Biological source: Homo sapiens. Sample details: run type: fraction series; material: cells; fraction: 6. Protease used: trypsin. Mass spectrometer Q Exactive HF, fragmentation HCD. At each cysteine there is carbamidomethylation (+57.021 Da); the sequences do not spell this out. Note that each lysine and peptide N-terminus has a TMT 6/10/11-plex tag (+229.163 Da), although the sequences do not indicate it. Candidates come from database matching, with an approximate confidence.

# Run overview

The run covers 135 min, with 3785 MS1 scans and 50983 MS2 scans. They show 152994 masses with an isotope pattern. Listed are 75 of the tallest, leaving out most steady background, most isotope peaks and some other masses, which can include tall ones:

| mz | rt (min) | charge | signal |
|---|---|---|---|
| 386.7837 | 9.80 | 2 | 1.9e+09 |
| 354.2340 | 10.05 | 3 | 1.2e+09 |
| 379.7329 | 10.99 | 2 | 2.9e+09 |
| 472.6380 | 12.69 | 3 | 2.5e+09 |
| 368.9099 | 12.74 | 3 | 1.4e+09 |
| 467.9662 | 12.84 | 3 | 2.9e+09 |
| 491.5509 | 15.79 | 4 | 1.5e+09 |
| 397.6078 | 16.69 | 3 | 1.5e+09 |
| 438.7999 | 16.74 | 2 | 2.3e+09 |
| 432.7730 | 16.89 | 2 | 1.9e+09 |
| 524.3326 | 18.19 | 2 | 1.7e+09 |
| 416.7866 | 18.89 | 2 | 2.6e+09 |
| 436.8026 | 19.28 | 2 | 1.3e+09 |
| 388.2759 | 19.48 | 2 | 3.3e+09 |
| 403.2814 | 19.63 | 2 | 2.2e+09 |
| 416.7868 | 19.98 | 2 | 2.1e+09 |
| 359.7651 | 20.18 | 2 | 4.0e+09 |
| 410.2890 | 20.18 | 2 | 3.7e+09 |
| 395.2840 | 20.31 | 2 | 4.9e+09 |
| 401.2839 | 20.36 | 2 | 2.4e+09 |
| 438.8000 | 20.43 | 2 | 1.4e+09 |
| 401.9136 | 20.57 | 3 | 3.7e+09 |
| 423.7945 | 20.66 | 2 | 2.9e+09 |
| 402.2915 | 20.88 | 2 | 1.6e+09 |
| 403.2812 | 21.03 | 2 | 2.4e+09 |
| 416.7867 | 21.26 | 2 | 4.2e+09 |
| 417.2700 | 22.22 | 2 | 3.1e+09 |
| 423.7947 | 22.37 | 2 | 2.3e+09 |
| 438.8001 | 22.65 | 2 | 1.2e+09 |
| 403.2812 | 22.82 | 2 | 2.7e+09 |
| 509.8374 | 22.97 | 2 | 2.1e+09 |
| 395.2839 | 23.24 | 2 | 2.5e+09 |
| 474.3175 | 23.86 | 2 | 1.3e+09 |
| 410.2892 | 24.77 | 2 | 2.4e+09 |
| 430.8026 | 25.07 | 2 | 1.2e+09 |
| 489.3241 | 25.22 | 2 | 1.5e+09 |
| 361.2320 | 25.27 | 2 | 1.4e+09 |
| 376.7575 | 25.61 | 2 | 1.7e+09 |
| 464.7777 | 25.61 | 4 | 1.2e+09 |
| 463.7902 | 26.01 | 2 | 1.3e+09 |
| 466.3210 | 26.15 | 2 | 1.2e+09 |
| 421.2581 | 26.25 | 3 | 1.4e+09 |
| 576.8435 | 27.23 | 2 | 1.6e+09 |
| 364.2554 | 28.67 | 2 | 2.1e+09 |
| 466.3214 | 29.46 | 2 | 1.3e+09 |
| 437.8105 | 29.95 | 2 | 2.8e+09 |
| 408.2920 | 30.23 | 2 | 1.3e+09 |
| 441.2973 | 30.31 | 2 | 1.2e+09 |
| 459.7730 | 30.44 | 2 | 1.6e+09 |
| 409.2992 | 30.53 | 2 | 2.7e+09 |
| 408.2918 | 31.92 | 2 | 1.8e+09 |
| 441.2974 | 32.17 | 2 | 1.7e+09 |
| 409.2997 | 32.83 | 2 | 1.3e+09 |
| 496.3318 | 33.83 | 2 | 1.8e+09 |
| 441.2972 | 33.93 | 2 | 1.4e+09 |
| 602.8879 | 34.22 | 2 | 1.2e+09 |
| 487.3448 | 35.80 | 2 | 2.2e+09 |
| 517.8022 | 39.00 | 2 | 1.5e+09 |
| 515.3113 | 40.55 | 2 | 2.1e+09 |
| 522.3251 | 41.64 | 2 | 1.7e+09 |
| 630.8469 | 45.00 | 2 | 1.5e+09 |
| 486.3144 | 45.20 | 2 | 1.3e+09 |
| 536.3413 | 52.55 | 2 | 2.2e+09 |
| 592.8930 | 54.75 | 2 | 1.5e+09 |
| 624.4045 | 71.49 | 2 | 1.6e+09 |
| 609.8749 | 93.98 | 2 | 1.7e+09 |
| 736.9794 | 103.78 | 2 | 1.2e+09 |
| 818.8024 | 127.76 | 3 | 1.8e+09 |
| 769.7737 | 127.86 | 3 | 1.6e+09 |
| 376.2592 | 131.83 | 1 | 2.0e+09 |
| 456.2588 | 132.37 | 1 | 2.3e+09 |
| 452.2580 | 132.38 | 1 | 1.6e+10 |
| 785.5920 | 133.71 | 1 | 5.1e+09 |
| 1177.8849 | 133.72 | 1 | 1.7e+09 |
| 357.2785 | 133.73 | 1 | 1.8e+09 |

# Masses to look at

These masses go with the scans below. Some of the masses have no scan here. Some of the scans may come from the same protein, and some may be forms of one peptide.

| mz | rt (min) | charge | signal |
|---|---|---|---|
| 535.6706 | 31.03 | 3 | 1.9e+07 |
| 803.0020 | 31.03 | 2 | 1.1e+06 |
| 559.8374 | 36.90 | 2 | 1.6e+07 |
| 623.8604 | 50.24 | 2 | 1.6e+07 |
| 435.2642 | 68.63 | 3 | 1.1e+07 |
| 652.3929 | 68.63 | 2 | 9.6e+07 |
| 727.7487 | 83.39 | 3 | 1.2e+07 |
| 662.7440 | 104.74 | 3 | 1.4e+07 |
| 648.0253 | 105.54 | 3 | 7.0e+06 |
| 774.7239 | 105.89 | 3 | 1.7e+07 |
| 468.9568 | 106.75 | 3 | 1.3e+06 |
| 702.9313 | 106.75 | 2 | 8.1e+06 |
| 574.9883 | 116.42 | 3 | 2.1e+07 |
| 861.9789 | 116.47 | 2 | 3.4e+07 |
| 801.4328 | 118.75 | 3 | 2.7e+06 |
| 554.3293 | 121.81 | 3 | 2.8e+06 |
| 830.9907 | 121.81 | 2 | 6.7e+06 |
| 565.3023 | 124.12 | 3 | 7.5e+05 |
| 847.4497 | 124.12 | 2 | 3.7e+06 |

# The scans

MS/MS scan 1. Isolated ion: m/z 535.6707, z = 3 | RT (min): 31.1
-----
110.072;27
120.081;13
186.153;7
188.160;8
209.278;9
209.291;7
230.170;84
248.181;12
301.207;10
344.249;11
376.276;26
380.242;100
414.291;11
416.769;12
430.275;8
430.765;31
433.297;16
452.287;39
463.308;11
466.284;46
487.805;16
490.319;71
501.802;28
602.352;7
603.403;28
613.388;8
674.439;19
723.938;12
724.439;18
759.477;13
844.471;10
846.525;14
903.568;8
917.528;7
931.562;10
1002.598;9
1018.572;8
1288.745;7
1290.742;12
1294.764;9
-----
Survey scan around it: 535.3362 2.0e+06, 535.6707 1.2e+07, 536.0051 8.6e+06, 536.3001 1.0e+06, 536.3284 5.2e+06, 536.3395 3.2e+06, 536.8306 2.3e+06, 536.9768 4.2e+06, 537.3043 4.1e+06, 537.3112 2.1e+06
Ranked matches:
* KGDTAALGGK: 99%
From: Protein canopy homolog 3 (CNPY3, Q9BT09)
Ion assignments:
-----
110.072;27 n/a
120.081;13 n/a
186.153;7 n/a
188.160;8 n/a
209.278;9 n/a
209.291;7 n/a
230.170;84 cleaved tag
248.181;12 n/a
301.207;10 n/a
344.249;11 n/a
376.276;26 y1
380.242;100 b3^2+
414.291;11 n/a
416.769;12 n/a
430.275;8 n/a
430.765;31 b4^2+
433.297;16 y2
452.287;39 n/a
463.308;11 n/a
466.284;46 b5^2+
487.805;16 n/a
490.319;71 y3
501.802;28 b6^2+
602.352;7 n/a
603.403;28 y4
613.388;8 n/a
674.439;19 y5
723.938;12 n/a
724.439;18 n/a
759.477;13 b3
844.471;10 n/a
846.525;14 y7
903.568;8 a5
917.528;7 n/a
931.562;10 b5
1002.598;9 b6
1018.572;8 y9
1288.745;7 n/a
1290.742;12 n/a
1294.764;9 n/a
-----

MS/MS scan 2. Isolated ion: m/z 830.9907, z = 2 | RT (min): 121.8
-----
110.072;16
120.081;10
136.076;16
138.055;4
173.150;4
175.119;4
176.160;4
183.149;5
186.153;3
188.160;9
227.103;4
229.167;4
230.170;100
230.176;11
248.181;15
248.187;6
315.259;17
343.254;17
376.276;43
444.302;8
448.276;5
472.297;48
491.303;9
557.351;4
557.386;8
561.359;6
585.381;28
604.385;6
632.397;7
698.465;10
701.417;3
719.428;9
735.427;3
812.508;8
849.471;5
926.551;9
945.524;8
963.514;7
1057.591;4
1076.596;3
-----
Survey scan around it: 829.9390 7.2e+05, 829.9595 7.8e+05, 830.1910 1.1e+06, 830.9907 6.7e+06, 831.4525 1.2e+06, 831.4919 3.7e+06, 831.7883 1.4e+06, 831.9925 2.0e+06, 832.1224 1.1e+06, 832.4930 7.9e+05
Ranked matches:
* IQ(deam)LINNMLDK: 99%
From: Phosphoglycerate kinase 1 (PGK1, P00558)
Ion assignments:
-----
110.072;16 n/a
120.081;10 n/a
136.076;16 n/a
138.055;4 n/a
173.150;4 n/a
175.119;4 n/a
176.160;4 n/a
183.149;5 n/a
186.153;3 n/a
188.160;9 n/a
227.103;4 n/a
229.167;4 n/a
230.170;100 cleaved tag
230.176;11 n/a
248.181;15 n/a
248.187;6 n/a
315.259;17 a1
343.254;17 b1
376.276;43 y1
444.302;8 a2
448.276;5 n/a
472.297;48 b2
491.303;9 y2
557.351;4 n/a
557.386;8 a3
561.359;6 n/a
585.381;28 b3
604.385;6 y3
632.397;7 n/a
698.465;10 b4
701.417;3 n/a
719.428;9 n/a
735.427;3 y4
812.508;8 b5
849.471;5 y5
926.551;9 b6
945.524;8 n/a
963.514;7 y6
1057.591;4 b7
1076.596;3 y7
-----

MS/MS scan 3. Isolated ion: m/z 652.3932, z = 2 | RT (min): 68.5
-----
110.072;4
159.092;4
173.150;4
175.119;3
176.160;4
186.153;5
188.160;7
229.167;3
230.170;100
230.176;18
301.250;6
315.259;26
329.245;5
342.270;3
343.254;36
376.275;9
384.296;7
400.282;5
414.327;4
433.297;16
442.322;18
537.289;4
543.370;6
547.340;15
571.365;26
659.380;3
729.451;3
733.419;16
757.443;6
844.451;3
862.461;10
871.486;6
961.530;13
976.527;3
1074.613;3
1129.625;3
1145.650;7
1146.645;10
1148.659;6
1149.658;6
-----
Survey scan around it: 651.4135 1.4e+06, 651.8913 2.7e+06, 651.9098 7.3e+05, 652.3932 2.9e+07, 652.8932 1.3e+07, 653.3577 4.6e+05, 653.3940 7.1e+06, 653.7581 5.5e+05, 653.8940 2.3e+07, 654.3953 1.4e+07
Ranked matches:
* IVEWNGK: 99%
From: Lysosome membrane protein 2 (SCARB2, Q14108)
Ion assignments:
-----
110.072;4 n/a
159.092;4 imm(W)
173.150;4 n/a
175.119;3 n/a
176.160;4 n/a
186.153;5 n/a
188.160;7 n/a
229.167;3 n/a
230.170;100 cleaved tag
230.176;18 n/a
301.250;6 n/a
315.259;26 a1
329.245;5 n/a
342.270;3 n/a
343.254;36 b1
376.275;9 y1
384.296;7 n/a
400.282;5 n/a
414.327;4 a2
433.297;16 y2
442.322;18 b2
537.289;4 n/a
543.370;6 a3
547.340;15 y3
571.365;26 b3
659.380;3 n/a
729.451;3 a4
733.419;16 y4
757.443;6 b4
844.451;3 y5-H2O
862.461;10 y5
871.486;6 b5
961.530;13 y6
976.527;3 n/a
1074.613;3 n/a
1129.625;3 n/a
1145.650;7 n/a
1146.645;10 n/a
1148.659;6 n/a
1149.658;6 n/a
-----

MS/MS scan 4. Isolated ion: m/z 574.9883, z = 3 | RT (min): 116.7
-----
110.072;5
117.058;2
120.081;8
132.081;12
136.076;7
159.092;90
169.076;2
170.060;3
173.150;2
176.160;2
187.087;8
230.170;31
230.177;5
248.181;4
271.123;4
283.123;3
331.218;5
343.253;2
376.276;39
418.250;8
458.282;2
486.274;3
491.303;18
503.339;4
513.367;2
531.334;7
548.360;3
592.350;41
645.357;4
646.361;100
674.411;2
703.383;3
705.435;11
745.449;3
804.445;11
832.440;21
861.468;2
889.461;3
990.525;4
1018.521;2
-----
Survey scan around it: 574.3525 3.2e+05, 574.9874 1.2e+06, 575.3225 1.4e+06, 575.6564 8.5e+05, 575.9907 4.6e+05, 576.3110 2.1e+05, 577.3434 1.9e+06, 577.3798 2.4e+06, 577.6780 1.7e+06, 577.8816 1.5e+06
Ranked matches:
* TSLDWWITDK: 99%
From: Lysosome membrane protein 2 (SCARB2, Q14108)
Ion assignments:
-----
110.072;5 n/a
117.058;2 n/a
120.081;8 n/a
132.081;12 n/a
136.076;7 n/a
159.092;90 imm(W)
169.076;2 n/a
170.060;3 n/a
173.150;2 n/a
176.160;2 n/a
187.087;8 n/a
230.170;31 cleaved tag
230.177;5 n/a
248.181;4 n/a
271.123;4 n/a
283.123;3 n/a
331.218;5 b1
343.253;2 n/a
376.276;39 y1
418.250;8 b2
458.282;2 n/a
486.274;3 n/a
491.303;18 y2
503.339;4 a3
513.367;2 n/a
531.334;7 b3
548.360;3 n/a
592.350;41 y3
645.357;4 n/a
646.361;100 b4
674.411;2 n/a
703.383;3 n/a
705.435;11 y4
745.449;3 n/a
804.445;11 a5
832.440;21 b5
861.468;2 n/a
889.461;3 n/a
990.525;4 a6
1018.521;2 b6
-----

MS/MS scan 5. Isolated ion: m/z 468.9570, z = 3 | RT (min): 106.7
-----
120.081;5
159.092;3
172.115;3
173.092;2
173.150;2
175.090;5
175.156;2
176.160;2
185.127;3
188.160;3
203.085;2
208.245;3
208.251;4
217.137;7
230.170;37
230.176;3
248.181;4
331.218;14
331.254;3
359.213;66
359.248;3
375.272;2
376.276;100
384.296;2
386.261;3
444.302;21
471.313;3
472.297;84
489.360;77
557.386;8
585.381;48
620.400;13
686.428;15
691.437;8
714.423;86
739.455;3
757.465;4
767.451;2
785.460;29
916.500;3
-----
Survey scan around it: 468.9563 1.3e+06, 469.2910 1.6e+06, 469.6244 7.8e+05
Ranked matches:
* EIIEAMLK: 99%
From: Lysosome membrane protein 2 (SCARB2, Q14108)
Ion assignments:
-----
120.081;5 n/a
159.092;3 n/a
172.115;3 n/a
173.092;2 n/a
173.150;2 n/a
175.090;5 internal AM-CO
175.156;2 n/a
176.160;2 n/a
185.127;3 n/a
188.160;3 n/a
203.085;2 internal AM
208.245;3 n/a
208.251;4 n/a
217.137;7 n/a
230.170;37 cleaved tag
230.176;3 n/a
248.181;4 n/a
331.218;14 a1
331.254;3 n/a
359.213;66 b1
359.248;3 y1-NH3
375.272;2 n/a
376.276;100 y1
384.296;2 n/a
386.261;3 n/a
444.302;21 a2
471.313;3 n/a
472.297;84 b2
489.360;77 y2
557.386;8 a3
585.381;48 b3
620.400;13 y3
686.428;15 a4
691.437;8 y4
714.423;86 b4
739.455;3 n/a
757.465;4 a5
767.451;2 b5-H2O
785.460;29 b5
916.500;3 b6
-----

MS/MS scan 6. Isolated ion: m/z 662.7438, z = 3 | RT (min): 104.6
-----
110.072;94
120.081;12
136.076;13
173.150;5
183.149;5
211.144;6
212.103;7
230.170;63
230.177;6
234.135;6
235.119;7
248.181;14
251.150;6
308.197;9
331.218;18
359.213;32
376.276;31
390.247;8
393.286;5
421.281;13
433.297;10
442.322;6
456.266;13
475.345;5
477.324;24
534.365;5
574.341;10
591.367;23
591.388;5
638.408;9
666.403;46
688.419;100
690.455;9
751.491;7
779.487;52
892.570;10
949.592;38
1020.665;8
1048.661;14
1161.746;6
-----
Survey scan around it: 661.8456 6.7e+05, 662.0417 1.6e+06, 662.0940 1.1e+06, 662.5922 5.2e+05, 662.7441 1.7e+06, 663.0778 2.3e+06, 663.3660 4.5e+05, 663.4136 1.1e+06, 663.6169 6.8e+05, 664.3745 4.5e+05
Ranked matches:
* EPPLLLGVLHPNTK: 99%
From: Adipocyte plasma membrane-associated protein (APMAP, Q9HDC9)
Ion assignments:
-----
110.072;94 imm(H)
120.081;12 n/a
136.076;13 n/a
173.150;5 n/a
183.149;5 internal PL-CO
211.144;6 internal PL
212.103;7 internal PN
230.170;63 cleaved tag
230.177;6 n/a
234.135;6 n/a
235.119;7 internal HP
248.181;14 n/a
251.150;6 internal LH
308.197;9 internal PPL
331.218;18 a1
359.213;32 b1
376.276;31 y1
390.247;8 n/a
393.286;5 n/a
421.281;13 internal PPLL
433.297;10 n/a
442.322;6 n/a
456.266;13 b2
475.345;5 n/a
477.324;24 y2
534.365;5 internal PPLLL
574.341;10 y3-NH3
591.367;23 y3
591.388;5 internal PPLLLG
638.408;9 a4
666.403;46 b4
688.419;100 y4
690.455;9 n/a
751.491;7 a5
779.487;52 b5
892.570;10 b6
949.592;38 b7
1020.665;8 a8
1048.661;14 b8
1161.746;6 b9
-----

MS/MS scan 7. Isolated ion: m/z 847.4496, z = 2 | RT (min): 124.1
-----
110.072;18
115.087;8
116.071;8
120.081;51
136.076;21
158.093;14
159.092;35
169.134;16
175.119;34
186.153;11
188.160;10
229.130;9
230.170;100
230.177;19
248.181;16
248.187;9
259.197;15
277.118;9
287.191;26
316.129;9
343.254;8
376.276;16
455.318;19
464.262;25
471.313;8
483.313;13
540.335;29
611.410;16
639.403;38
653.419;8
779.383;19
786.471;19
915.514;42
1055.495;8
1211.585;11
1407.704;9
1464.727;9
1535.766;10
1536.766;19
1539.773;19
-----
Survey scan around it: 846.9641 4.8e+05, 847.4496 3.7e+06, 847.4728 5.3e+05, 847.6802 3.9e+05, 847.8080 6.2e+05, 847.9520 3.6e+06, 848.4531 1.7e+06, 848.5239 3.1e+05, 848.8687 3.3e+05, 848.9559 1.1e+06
Ranked matches:
* GPVGVFEWEAFAR: 99%
From: Phosphoglycerate kinase 1 (PGK1, P00558)
Ion assignments:
-----
110.072;18 n/a
115.087;8 n/a
116.071;8 n/a
120.081;51 imm(F)
136.076;21 n/a
158.093;14 y1-NH3
159.092;35 imm(W)
169.134;16 n/a
175.119;34 y1
186.153;11 n/a
188.160;10 n/a
229.130;9 y2-NH3
230.170;100 cleaved tag
230.177;19 n/a
248.181;16 n/a
248.187;9 n/a
259.197;15 a1
277.118;9 internal FE
287.191;26 b1
316.129;9 internal EW
343.254;8 n/a
376.276;16 n/a
455.318;19 a3
464.262;25 y4
471.313;8 n/a
483.313;13 b3
540.335;29 b4
611.410;16 a5
639.403;38 b5
653.419;8 n/a
779.383;19 y6
786.471;19 b6
915.514;42 b7
1055.495;8 y8
1211.585;11 y10
1407.704;9 y12
1464.727;9 n/a
1535.766;10 n/a
1536.766;19 n/a
1539.773;19 n/a
-----

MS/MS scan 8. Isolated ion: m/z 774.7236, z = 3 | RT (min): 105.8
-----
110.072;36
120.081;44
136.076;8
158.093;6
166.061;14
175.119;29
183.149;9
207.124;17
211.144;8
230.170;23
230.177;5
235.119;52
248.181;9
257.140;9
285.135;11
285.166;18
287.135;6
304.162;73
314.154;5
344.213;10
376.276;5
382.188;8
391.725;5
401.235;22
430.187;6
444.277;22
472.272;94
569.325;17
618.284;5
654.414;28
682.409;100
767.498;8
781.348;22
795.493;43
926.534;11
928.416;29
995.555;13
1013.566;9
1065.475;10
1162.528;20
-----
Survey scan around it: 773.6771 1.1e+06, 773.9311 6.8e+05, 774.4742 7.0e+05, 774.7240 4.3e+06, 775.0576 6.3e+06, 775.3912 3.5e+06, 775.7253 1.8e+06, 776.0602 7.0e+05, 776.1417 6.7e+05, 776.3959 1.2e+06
Ranked matches:
* NGAPIIMSFPHFYQADER: 99%
From: Lysosome membrane protein 2 (SCARB2, Q14108)
Ion assignments:
-----
110.072;36 imm(H)
120.081;44 imm(F)
136.076;8 imm(Y)
158.093;6 y1-NH3
166.061;14 n/a
175.119;29 y1
183.149;9 internal PI-CO
207.124;17 internal PH-CO
211.144;8 internal PI
230.170;23 cleaved tag
230.177;5 n/a
235.119;52 internal PH
248.181;9 n/a
257.140;9 internal HF-CO
285.135;11 internal HF
285.166;18 n/a
287.135;6 y2-NH3
304.162;73 y2
314.154;5 n/a
344.213;10 b1
376.276;5 n/a
382.188;8 internal FPH
391.725;5 n/a
401.235;22 b2
430.187;6 n/a
444.277;22 a3
472.272;94 b3
569.325;17 b4
618.284;5 y5
654.414;28 a5
682.409;100 b5
767.498;8 a6
781.348;22 y6
795.493;43 b6
926.534;11 b7
928.416;29 y7
995.555;13 b8-H2O
1013.566;9 b8
1065.475;10 y8
1162.528;20 y9
-----

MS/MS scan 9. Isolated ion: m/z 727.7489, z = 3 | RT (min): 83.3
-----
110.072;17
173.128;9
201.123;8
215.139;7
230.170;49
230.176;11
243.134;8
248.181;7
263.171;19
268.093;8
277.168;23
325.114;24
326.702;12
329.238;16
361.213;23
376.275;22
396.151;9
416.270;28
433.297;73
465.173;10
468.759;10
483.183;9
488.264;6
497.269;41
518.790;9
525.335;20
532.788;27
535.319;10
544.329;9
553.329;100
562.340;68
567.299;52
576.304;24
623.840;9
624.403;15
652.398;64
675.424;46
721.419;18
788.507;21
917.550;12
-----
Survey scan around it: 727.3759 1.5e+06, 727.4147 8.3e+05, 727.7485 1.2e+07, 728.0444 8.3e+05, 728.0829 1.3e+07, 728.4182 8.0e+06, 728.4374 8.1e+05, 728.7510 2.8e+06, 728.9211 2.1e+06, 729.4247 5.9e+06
Ranked matches:
* VSHVS(-h2o)TGGGASLELLEGK: 90%
From: Phosphoglycerate kinase 1 (PGK1, P00558) (or a close relative)
Ion assignments:
-----
110.072;17 imm(H)
173.128;9 internal SL-CO
201.123;8 internal SL
215.139;7 internal LE-CO
230.170;49 cleaved tag
230.176;11 n/a
243.134;8 internal LE
248.181;7 n/a
263.171;19 n/a
268.093;8 n/a
277.168;23 b3^2+
325.114;24 n/a
326.702;12 b4^2+
329.238;16 b1
361.213;23 b5^2+
376.275;22 y1
396.151;9 n/a
416.270;28 b2
433.297;73 y2
465.173;10 n/a
468.759;10 b8^2+
483.183;9 n/a
488.264;6 b9-H2O^2+
497.269;41 b9^2+
518.790;9 n/a
525.335;20 a3
532.788;27 b10^2+
535.319;10 b3-H2O
544.329;9 y3-H2O
553.329;100 b3
562.340;68 y3
567.299;52 b11-H2O^2+
576.304;24 b11^2+
623.840;9 b12-H2O^2+
624.403;15 a4
652.398;64 b4
675.424;46 y4
721.419;18 b5
788.507;21 y5
917.550;12 y6
-----

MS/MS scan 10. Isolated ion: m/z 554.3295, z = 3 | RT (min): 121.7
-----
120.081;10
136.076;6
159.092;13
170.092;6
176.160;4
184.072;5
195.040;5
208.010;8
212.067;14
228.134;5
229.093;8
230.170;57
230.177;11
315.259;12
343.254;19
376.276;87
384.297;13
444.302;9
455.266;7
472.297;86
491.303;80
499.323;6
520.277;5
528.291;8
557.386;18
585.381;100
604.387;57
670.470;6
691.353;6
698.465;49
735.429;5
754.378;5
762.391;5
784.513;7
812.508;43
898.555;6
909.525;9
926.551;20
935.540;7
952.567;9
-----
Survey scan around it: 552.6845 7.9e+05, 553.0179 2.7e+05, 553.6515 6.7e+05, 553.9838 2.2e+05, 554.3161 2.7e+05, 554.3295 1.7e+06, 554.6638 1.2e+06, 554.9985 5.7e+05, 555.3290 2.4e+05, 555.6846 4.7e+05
Same neutral mass as scan 2, at another charge and at about the same time. The peaks in common include that scan's b3, b4, b5, b6, y1, y2, y3 and y4.
Ranked matches:
* IQ(deam)LINNMLDK: 99%
From: Phosphoglycerate kinase 1 (PGK1, P00558)
Ion assignments:
-----
120.081;10 n/a
136.076;6 n/a
159.092;13 n/a
170.092;6 n/a
176.160;4 n/a
184.072;5 n/a
195.040;5 n/a
208.010;8 n/a
212.067;14 n/a
228.134;5 internal IN
229.093;8 internal NN
230.170;57 cleaved tag
230.177;11 n/a
315.259;12 a1
343.254;19 b1
376.276;87 y1
384.297;13 n/a
444.302;9 a2
455.266;7 b2-NH3
472.297;86 b2
491.303;80 y2
499.323;6 n/a
520.277;5 n/a
528.291;8 n/a
557.386;18 a3
585.381;100 b3
604.387;57 y3
670.470;6 a4
691.353;6 n/a
698.465;49 b4
735.429;5 y4
754.378;5 n/a
762.391;5 n/a
784.513;7 a5
812.508;43 b5
898.555;6 a6
909.525;9 b6-NH3
926.551;20 b6
935.540;7 n/a
952.567;9 n/a
-----

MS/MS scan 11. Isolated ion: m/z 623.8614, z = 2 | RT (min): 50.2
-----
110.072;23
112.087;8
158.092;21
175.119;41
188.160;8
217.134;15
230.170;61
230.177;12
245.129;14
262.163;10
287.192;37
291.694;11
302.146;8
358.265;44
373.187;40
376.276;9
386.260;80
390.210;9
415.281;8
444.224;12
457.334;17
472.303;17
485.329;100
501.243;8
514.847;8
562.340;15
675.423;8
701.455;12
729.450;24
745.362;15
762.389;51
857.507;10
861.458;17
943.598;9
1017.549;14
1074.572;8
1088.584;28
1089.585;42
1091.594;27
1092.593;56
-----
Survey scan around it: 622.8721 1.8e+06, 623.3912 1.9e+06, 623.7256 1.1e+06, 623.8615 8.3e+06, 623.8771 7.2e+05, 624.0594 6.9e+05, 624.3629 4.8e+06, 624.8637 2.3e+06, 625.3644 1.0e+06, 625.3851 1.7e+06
Ranked matches:
* GVVPFQAGSR: 99%
From: Zinc finger CCCH-type antiviral protein 1 (ZC3HAV1, Q7Z2W4)
Ion assignments:
-----
110.072;23 n/a
112.087;8 imm(R-NH3)
158.092;21 y1-NH3
175.119;41 y1
188.160;8 n/a
217.134;15 internal PF-CO
230.170;61 cleaved tag
230.177;12 n/a
245.129;14 internal PF
262.163;10 n/a
287.192;37 b1
291.694;11 n/a
302.146;8 y3-NH3
358.265;44 a2
373.187;40 y4-NH3
376.276;9 n/a
386.260;80 b2
390.210;9 y4
415.281;8 n/a
444.224;12 internal PFQA
457.334;17 a3
472.303;17 n/a
485.329;100 b3
501.243;8 y5-NH3
514.847;8 n/a
562.340;15 n/a
675.423;8 n/a
701.455;12 a5
729.450;24 b5
745.362;15 y7-NH3
762.389;51 y7
857.507;10 b6
861.458;17 y8
943.598;9 n/a
1017.549;14 n/a
1074.572;8 n/a
1088.584;28 n/a
1089.585;42 n/a
1091.594;27 n/a
1092.593;56 n/a
-----

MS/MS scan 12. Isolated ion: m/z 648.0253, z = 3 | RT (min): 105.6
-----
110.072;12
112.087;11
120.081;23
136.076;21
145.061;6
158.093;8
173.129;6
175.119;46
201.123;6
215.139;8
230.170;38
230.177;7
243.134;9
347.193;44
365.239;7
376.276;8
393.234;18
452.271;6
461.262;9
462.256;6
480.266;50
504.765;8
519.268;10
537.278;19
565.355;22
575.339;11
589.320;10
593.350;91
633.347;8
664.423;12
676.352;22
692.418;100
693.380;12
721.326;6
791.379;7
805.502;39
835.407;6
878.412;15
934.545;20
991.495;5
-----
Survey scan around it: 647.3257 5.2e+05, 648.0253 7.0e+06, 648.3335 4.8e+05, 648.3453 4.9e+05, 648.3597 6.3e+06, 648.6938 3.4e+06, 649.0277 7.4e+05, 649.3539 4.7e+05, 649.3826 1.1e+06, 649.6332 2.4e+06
Ranked matches:
* YSLVLELSDSGAFRR: 99%
From: Adipocyte plasma membrane-associated protein (APMAP, Q9HDC9)
Ion assignments:
-----
110.072;12 n/a
112.087;11 imm(R-NH3)
120.081;23 imm(F)
136.076;21 imm(Y)
145.061;6 internal SG
158.093;8 y1-NH3
173.129;6 internal SL-CO
175.119;46 y1
201.123;6 internal SL
215.139;8 internal LE-CO
230.170;38 cleaved tag
230.177;7 n/a
243.134;9 internal LE
347.193;44 y6^2+
365.239;7 a1
376.276;8 n/a
393.234;18 b1
452.271;6 a2
461.262;9 y3-NH3
462.256;6 b2-H2O
480.266;50 b2
504.765;8 y9^2+
519.268;10 n/a
537.278;19 n/a
565.355;22 a3
575.339;11 b3-H2O
589.320;10 y5-NH3
593.350;91 b3
633.347;8 n/a
664.423;12 a4
676.352;22 y6-NH3
692.418;100 b4
693.380;12 y6
721.326;6 n/a
791.379;7 y7-NH3
805.502;39 b5
835.407;6 n/a
878.412;15 y8-NH3
934.545;20 b6
991.495;5 y9-NH3
-----

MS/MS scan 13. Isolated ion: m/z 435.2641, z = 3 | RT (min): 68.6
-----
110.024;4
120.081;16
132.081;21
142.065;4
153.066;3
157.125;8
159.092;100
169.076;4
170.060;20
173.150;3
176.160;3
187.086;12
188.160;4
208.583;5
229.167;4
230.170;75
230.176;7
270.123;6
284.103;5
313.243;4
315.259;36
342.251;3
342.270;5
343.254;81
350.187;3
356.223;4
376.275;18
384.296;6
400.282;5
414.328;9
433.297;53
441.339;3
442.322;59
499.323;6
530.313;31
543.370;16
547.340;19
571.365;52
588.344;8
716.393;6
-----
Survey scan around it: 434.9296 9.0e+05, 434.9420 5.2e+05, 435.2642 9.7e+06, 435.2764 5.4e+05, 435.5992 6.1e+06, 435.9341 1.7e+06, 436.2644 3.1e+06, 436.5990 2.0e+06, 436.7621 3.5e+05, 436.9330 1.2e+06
Same neutral mass as scan 3, at another charge and at about the same time. Recurring here: that scan's b1, b2, b3, y1, y2 and y3.
Ranked matches:
* IVEWNGK: 99%
From: Lysosome membrane protein 2 (SCARB2, Q14108)
Ion assignments:
-----
110.024;4 n/a
120.081;16 n/a
132.081;21 n/a
142.065;4 n/a
153.066;3 n/a
157.125;8 n/a
159.092;100 imm(W)
169.076;4 n/a
170.060;20 n/a
173.150;3 n/a
176.160;3 n/a
187.086;12 n/a
188.160;4 n/a
208.583;5 n/a
229.167;4 n/a
230.170;75 cleaved tag
230.176;7 n/a
270.123;6 n/a
284.103;5 n/a
313.243;4 n/a
315.259;36 a1
342.251;3 n/a
342.270;5 n/a
343.254;81 b1
350.187;3 n/a
356.223;4 n/a
376.275;18 y1
384.296;6 n/a
400.282;5 n/a
414.328;9 a2
433.297;53 y2
441.339;3 n/a
442.322;59 b2
499.323;6 n/a
530.313;31 y3-NH3
543.370;16 a3
547.340;19 y3
571.365;52 b3
588.344;8 n/a
716.393;6 y4-NH3
-----

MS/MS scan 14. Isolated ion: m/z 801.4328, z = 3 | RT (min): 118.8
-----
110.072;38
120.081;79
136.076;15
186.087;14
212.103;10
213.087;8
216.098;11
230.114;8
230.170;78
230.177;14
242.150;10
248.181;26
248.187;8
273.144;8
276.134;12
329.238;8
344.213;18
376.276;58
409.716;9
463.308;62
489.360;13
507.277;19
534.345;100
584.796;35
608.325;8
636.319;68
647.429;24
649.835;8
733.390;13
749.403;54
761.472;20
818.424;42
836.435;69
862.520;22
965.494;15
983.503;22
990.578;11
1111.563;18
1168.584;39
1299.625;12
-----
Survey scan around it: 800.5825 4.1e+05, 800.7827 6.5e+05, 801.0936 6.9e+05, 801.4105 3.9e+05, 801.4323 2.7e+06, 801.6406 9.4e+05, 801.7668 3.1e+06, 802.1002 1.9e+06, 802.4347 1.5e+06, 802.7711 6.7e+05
Ranked matches:
* NYELSFQGMIQTNIASK: 99%
From: Zinc finger CCCH-type antiviral protein 1 (ZC3HAV1, Q7Z2W4)
Ion assignments:
-----
110.072;38 n/a
120.081;79 imm(F)
136.076;15 imm(Y)
186.087;14 internal QG
212.103;10 internal QT-H2O
213.087;8 n/a
216.098;11 internal TN
230.114;8 internal QT
230.170;78 cleaved tag
230.177;14 n/a
242.150;10 internal IQ
248.181;26 n/a
248.187;8 n/a
273.144;8 n/a
276.134;12 internal FQ
329.238;8 n/a
344.213;18 b1
376.276;58 y1
409.716;9 n/a
463.308;62 y2
489.360;13 n/a
507.277;19 b2
534.345;100 y3
584.796;35 n/a
608.325;8 a3
636.319;68 b3
647.429;24 y4
649.835;8 n/a
733.390;13 n/a
749.403;54 b4
761.472;20 y5
818.424;42 b5-H2O
836.435;69 b5
862.520;22 y6
965.494;15 b6-H2O
983.503;22 b6
990.578;11 y7
1111.563;18 b7
1168.584;39 b8
1299.625;12 b9
-----

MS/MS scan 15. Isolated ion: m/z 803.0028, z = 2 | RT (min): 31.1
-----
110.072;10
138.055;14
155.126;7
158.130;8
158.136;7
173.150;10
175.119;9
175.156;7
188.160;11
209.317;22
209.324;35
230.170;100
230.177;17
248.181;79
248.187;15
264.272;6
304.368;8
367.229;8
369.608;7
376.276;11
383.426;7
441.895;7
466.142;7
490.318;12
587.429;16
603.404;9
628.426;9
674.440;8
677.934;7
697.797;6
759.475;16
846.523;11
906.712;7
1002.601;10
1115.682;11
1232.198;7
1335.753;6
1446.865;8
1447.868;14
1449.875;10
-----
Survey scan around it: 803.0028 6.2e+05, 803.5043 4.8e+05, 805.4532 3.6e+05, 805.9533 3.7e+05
Same neutral mass as scan 1, at another charge and at about the same time. The peaks in common include scan 1's b3, b6, y1, y3, y4, y5 and y7.
Ranked matches:
* KGDTAALGGK: 99%
From: Protein canopy homolog 3 (CNPY3, Q9BT09)
Ion assignments:
-----
110.072;10 n/a
138.055;14 n/a
155.126;7 n/a
158.130;8 n/a
158.136;7 n/a
173.150;10 n/a
175.119;9 n/a
175.156;7 n/a
188.160;11 n/a
209.317;22 n/a
209.324;35 n/a
230.170;100 cleaved tag
230.177;17 n/a
248.181;79 n/a
248.187;15 n/a
264.272;6 n/a
304.368;8 n/a
367.229;8 n/a
369.608;7 n/a
376.276;11 y1
383.426;7 n/a
441.895;7 n/a
466.142;7 n/a
490.318;12 y3
587.429;16 b1
603.404;9 y4
628.426;9 n/a
674.440;8 y5
677.934;7 n/a
697.797;6 n/a
759.475;16 b3
846.523;11 y7
906.712;7 n/a
1002.601;10 b6
1115.682;11 b7
1232.198;7 n/a
1335.753;6 n/a
1446.865;8 n/a
1447.868;14 n/a
1449.875;10 n/a
-----

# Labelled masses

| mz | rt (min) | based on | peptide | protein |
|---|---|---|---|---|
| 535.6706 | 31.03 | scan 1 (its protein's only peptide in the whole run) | KGDTAALGGK | CNPY3 (rests on one peptide) |
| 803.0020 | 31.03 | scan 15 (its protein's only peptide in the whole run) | KGDTAALGGK | CNPY3 (rests on one peptide) |
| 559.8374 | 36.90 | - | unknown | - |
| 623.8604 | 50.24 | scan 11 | GVVPFQAGSR | ZC3HAV1 |
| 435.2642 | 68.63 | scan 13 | IVEWNGK | SCARB2 |
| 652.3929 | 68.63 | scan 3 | IVEWNGK | SCARB2 |
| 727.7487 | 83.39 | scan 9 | VSHVS(-h2o)TGGGASLELLEGK | PGK1 (or a close relative) |
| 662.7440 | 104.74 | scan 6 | EPPLLLGVLHPNTK | APMAP |
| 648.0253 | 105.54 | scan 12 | YSLVLELSDSGAFRR | APMAP |
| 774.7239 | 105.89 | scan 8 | NGAPIIMSFPHFYQADER | SCARB2 |
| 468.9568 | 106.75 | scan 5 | EIIEAMLK | SCARB2 |
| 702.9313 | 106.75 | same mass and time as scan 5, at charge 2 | EIIEAMLK | SCARB2 |
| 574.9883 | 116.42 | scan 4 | TSLDWWITDK | SCARB2 |
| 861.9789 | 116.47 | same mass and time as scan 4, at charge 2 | TSLDWWITDK | SCARB2 |
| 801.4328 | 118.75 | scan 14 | NYELSFQGMIQTNIASK | ZC3HAV1 |
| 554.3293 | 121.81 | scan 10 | IQ(deam)LINNMLDK | PGK1 |
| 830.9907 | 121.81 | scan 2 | IQ(deam)LINNMLDK | PGK1 |
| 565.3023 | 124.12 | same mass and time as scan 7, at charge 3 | GPVGVFEWEAFAR | PGK1 |
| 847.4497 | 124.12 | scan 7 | GPVGVFEWEAFAR | PGK1 |

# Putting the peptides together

- Scans 2, 7, 9 and 10: 3 peptides of Phosphoglycerate kinase 1 (PGK1, P00558). These scans cover residues 221-230, 338-350 and 389-406 of its 417 residues. 1 of the peptides could also come from a close relative.
- Scans 3, 4, 5, 8 and 13: 4 peptides of Lysosome membrane protein 2 (SCARB2, Q14108). These scans cover residues 154-161, 228-244 and 331-348 of its 478 residues.
- Scans 6 and 12: 2 peptides of Adipocyte plasma membrane-associated protein (APMAP, Q9HDC9). These scans cover residues 74-87 and 361-375 of its 416 residues.
- Scans 11 and 14: 2 peptides of Zinc finger CCCH-type antiviral protein 1 (ZC3HAV1, Q7Z2W4). These scans cover residues 648-674 of its 902 residues.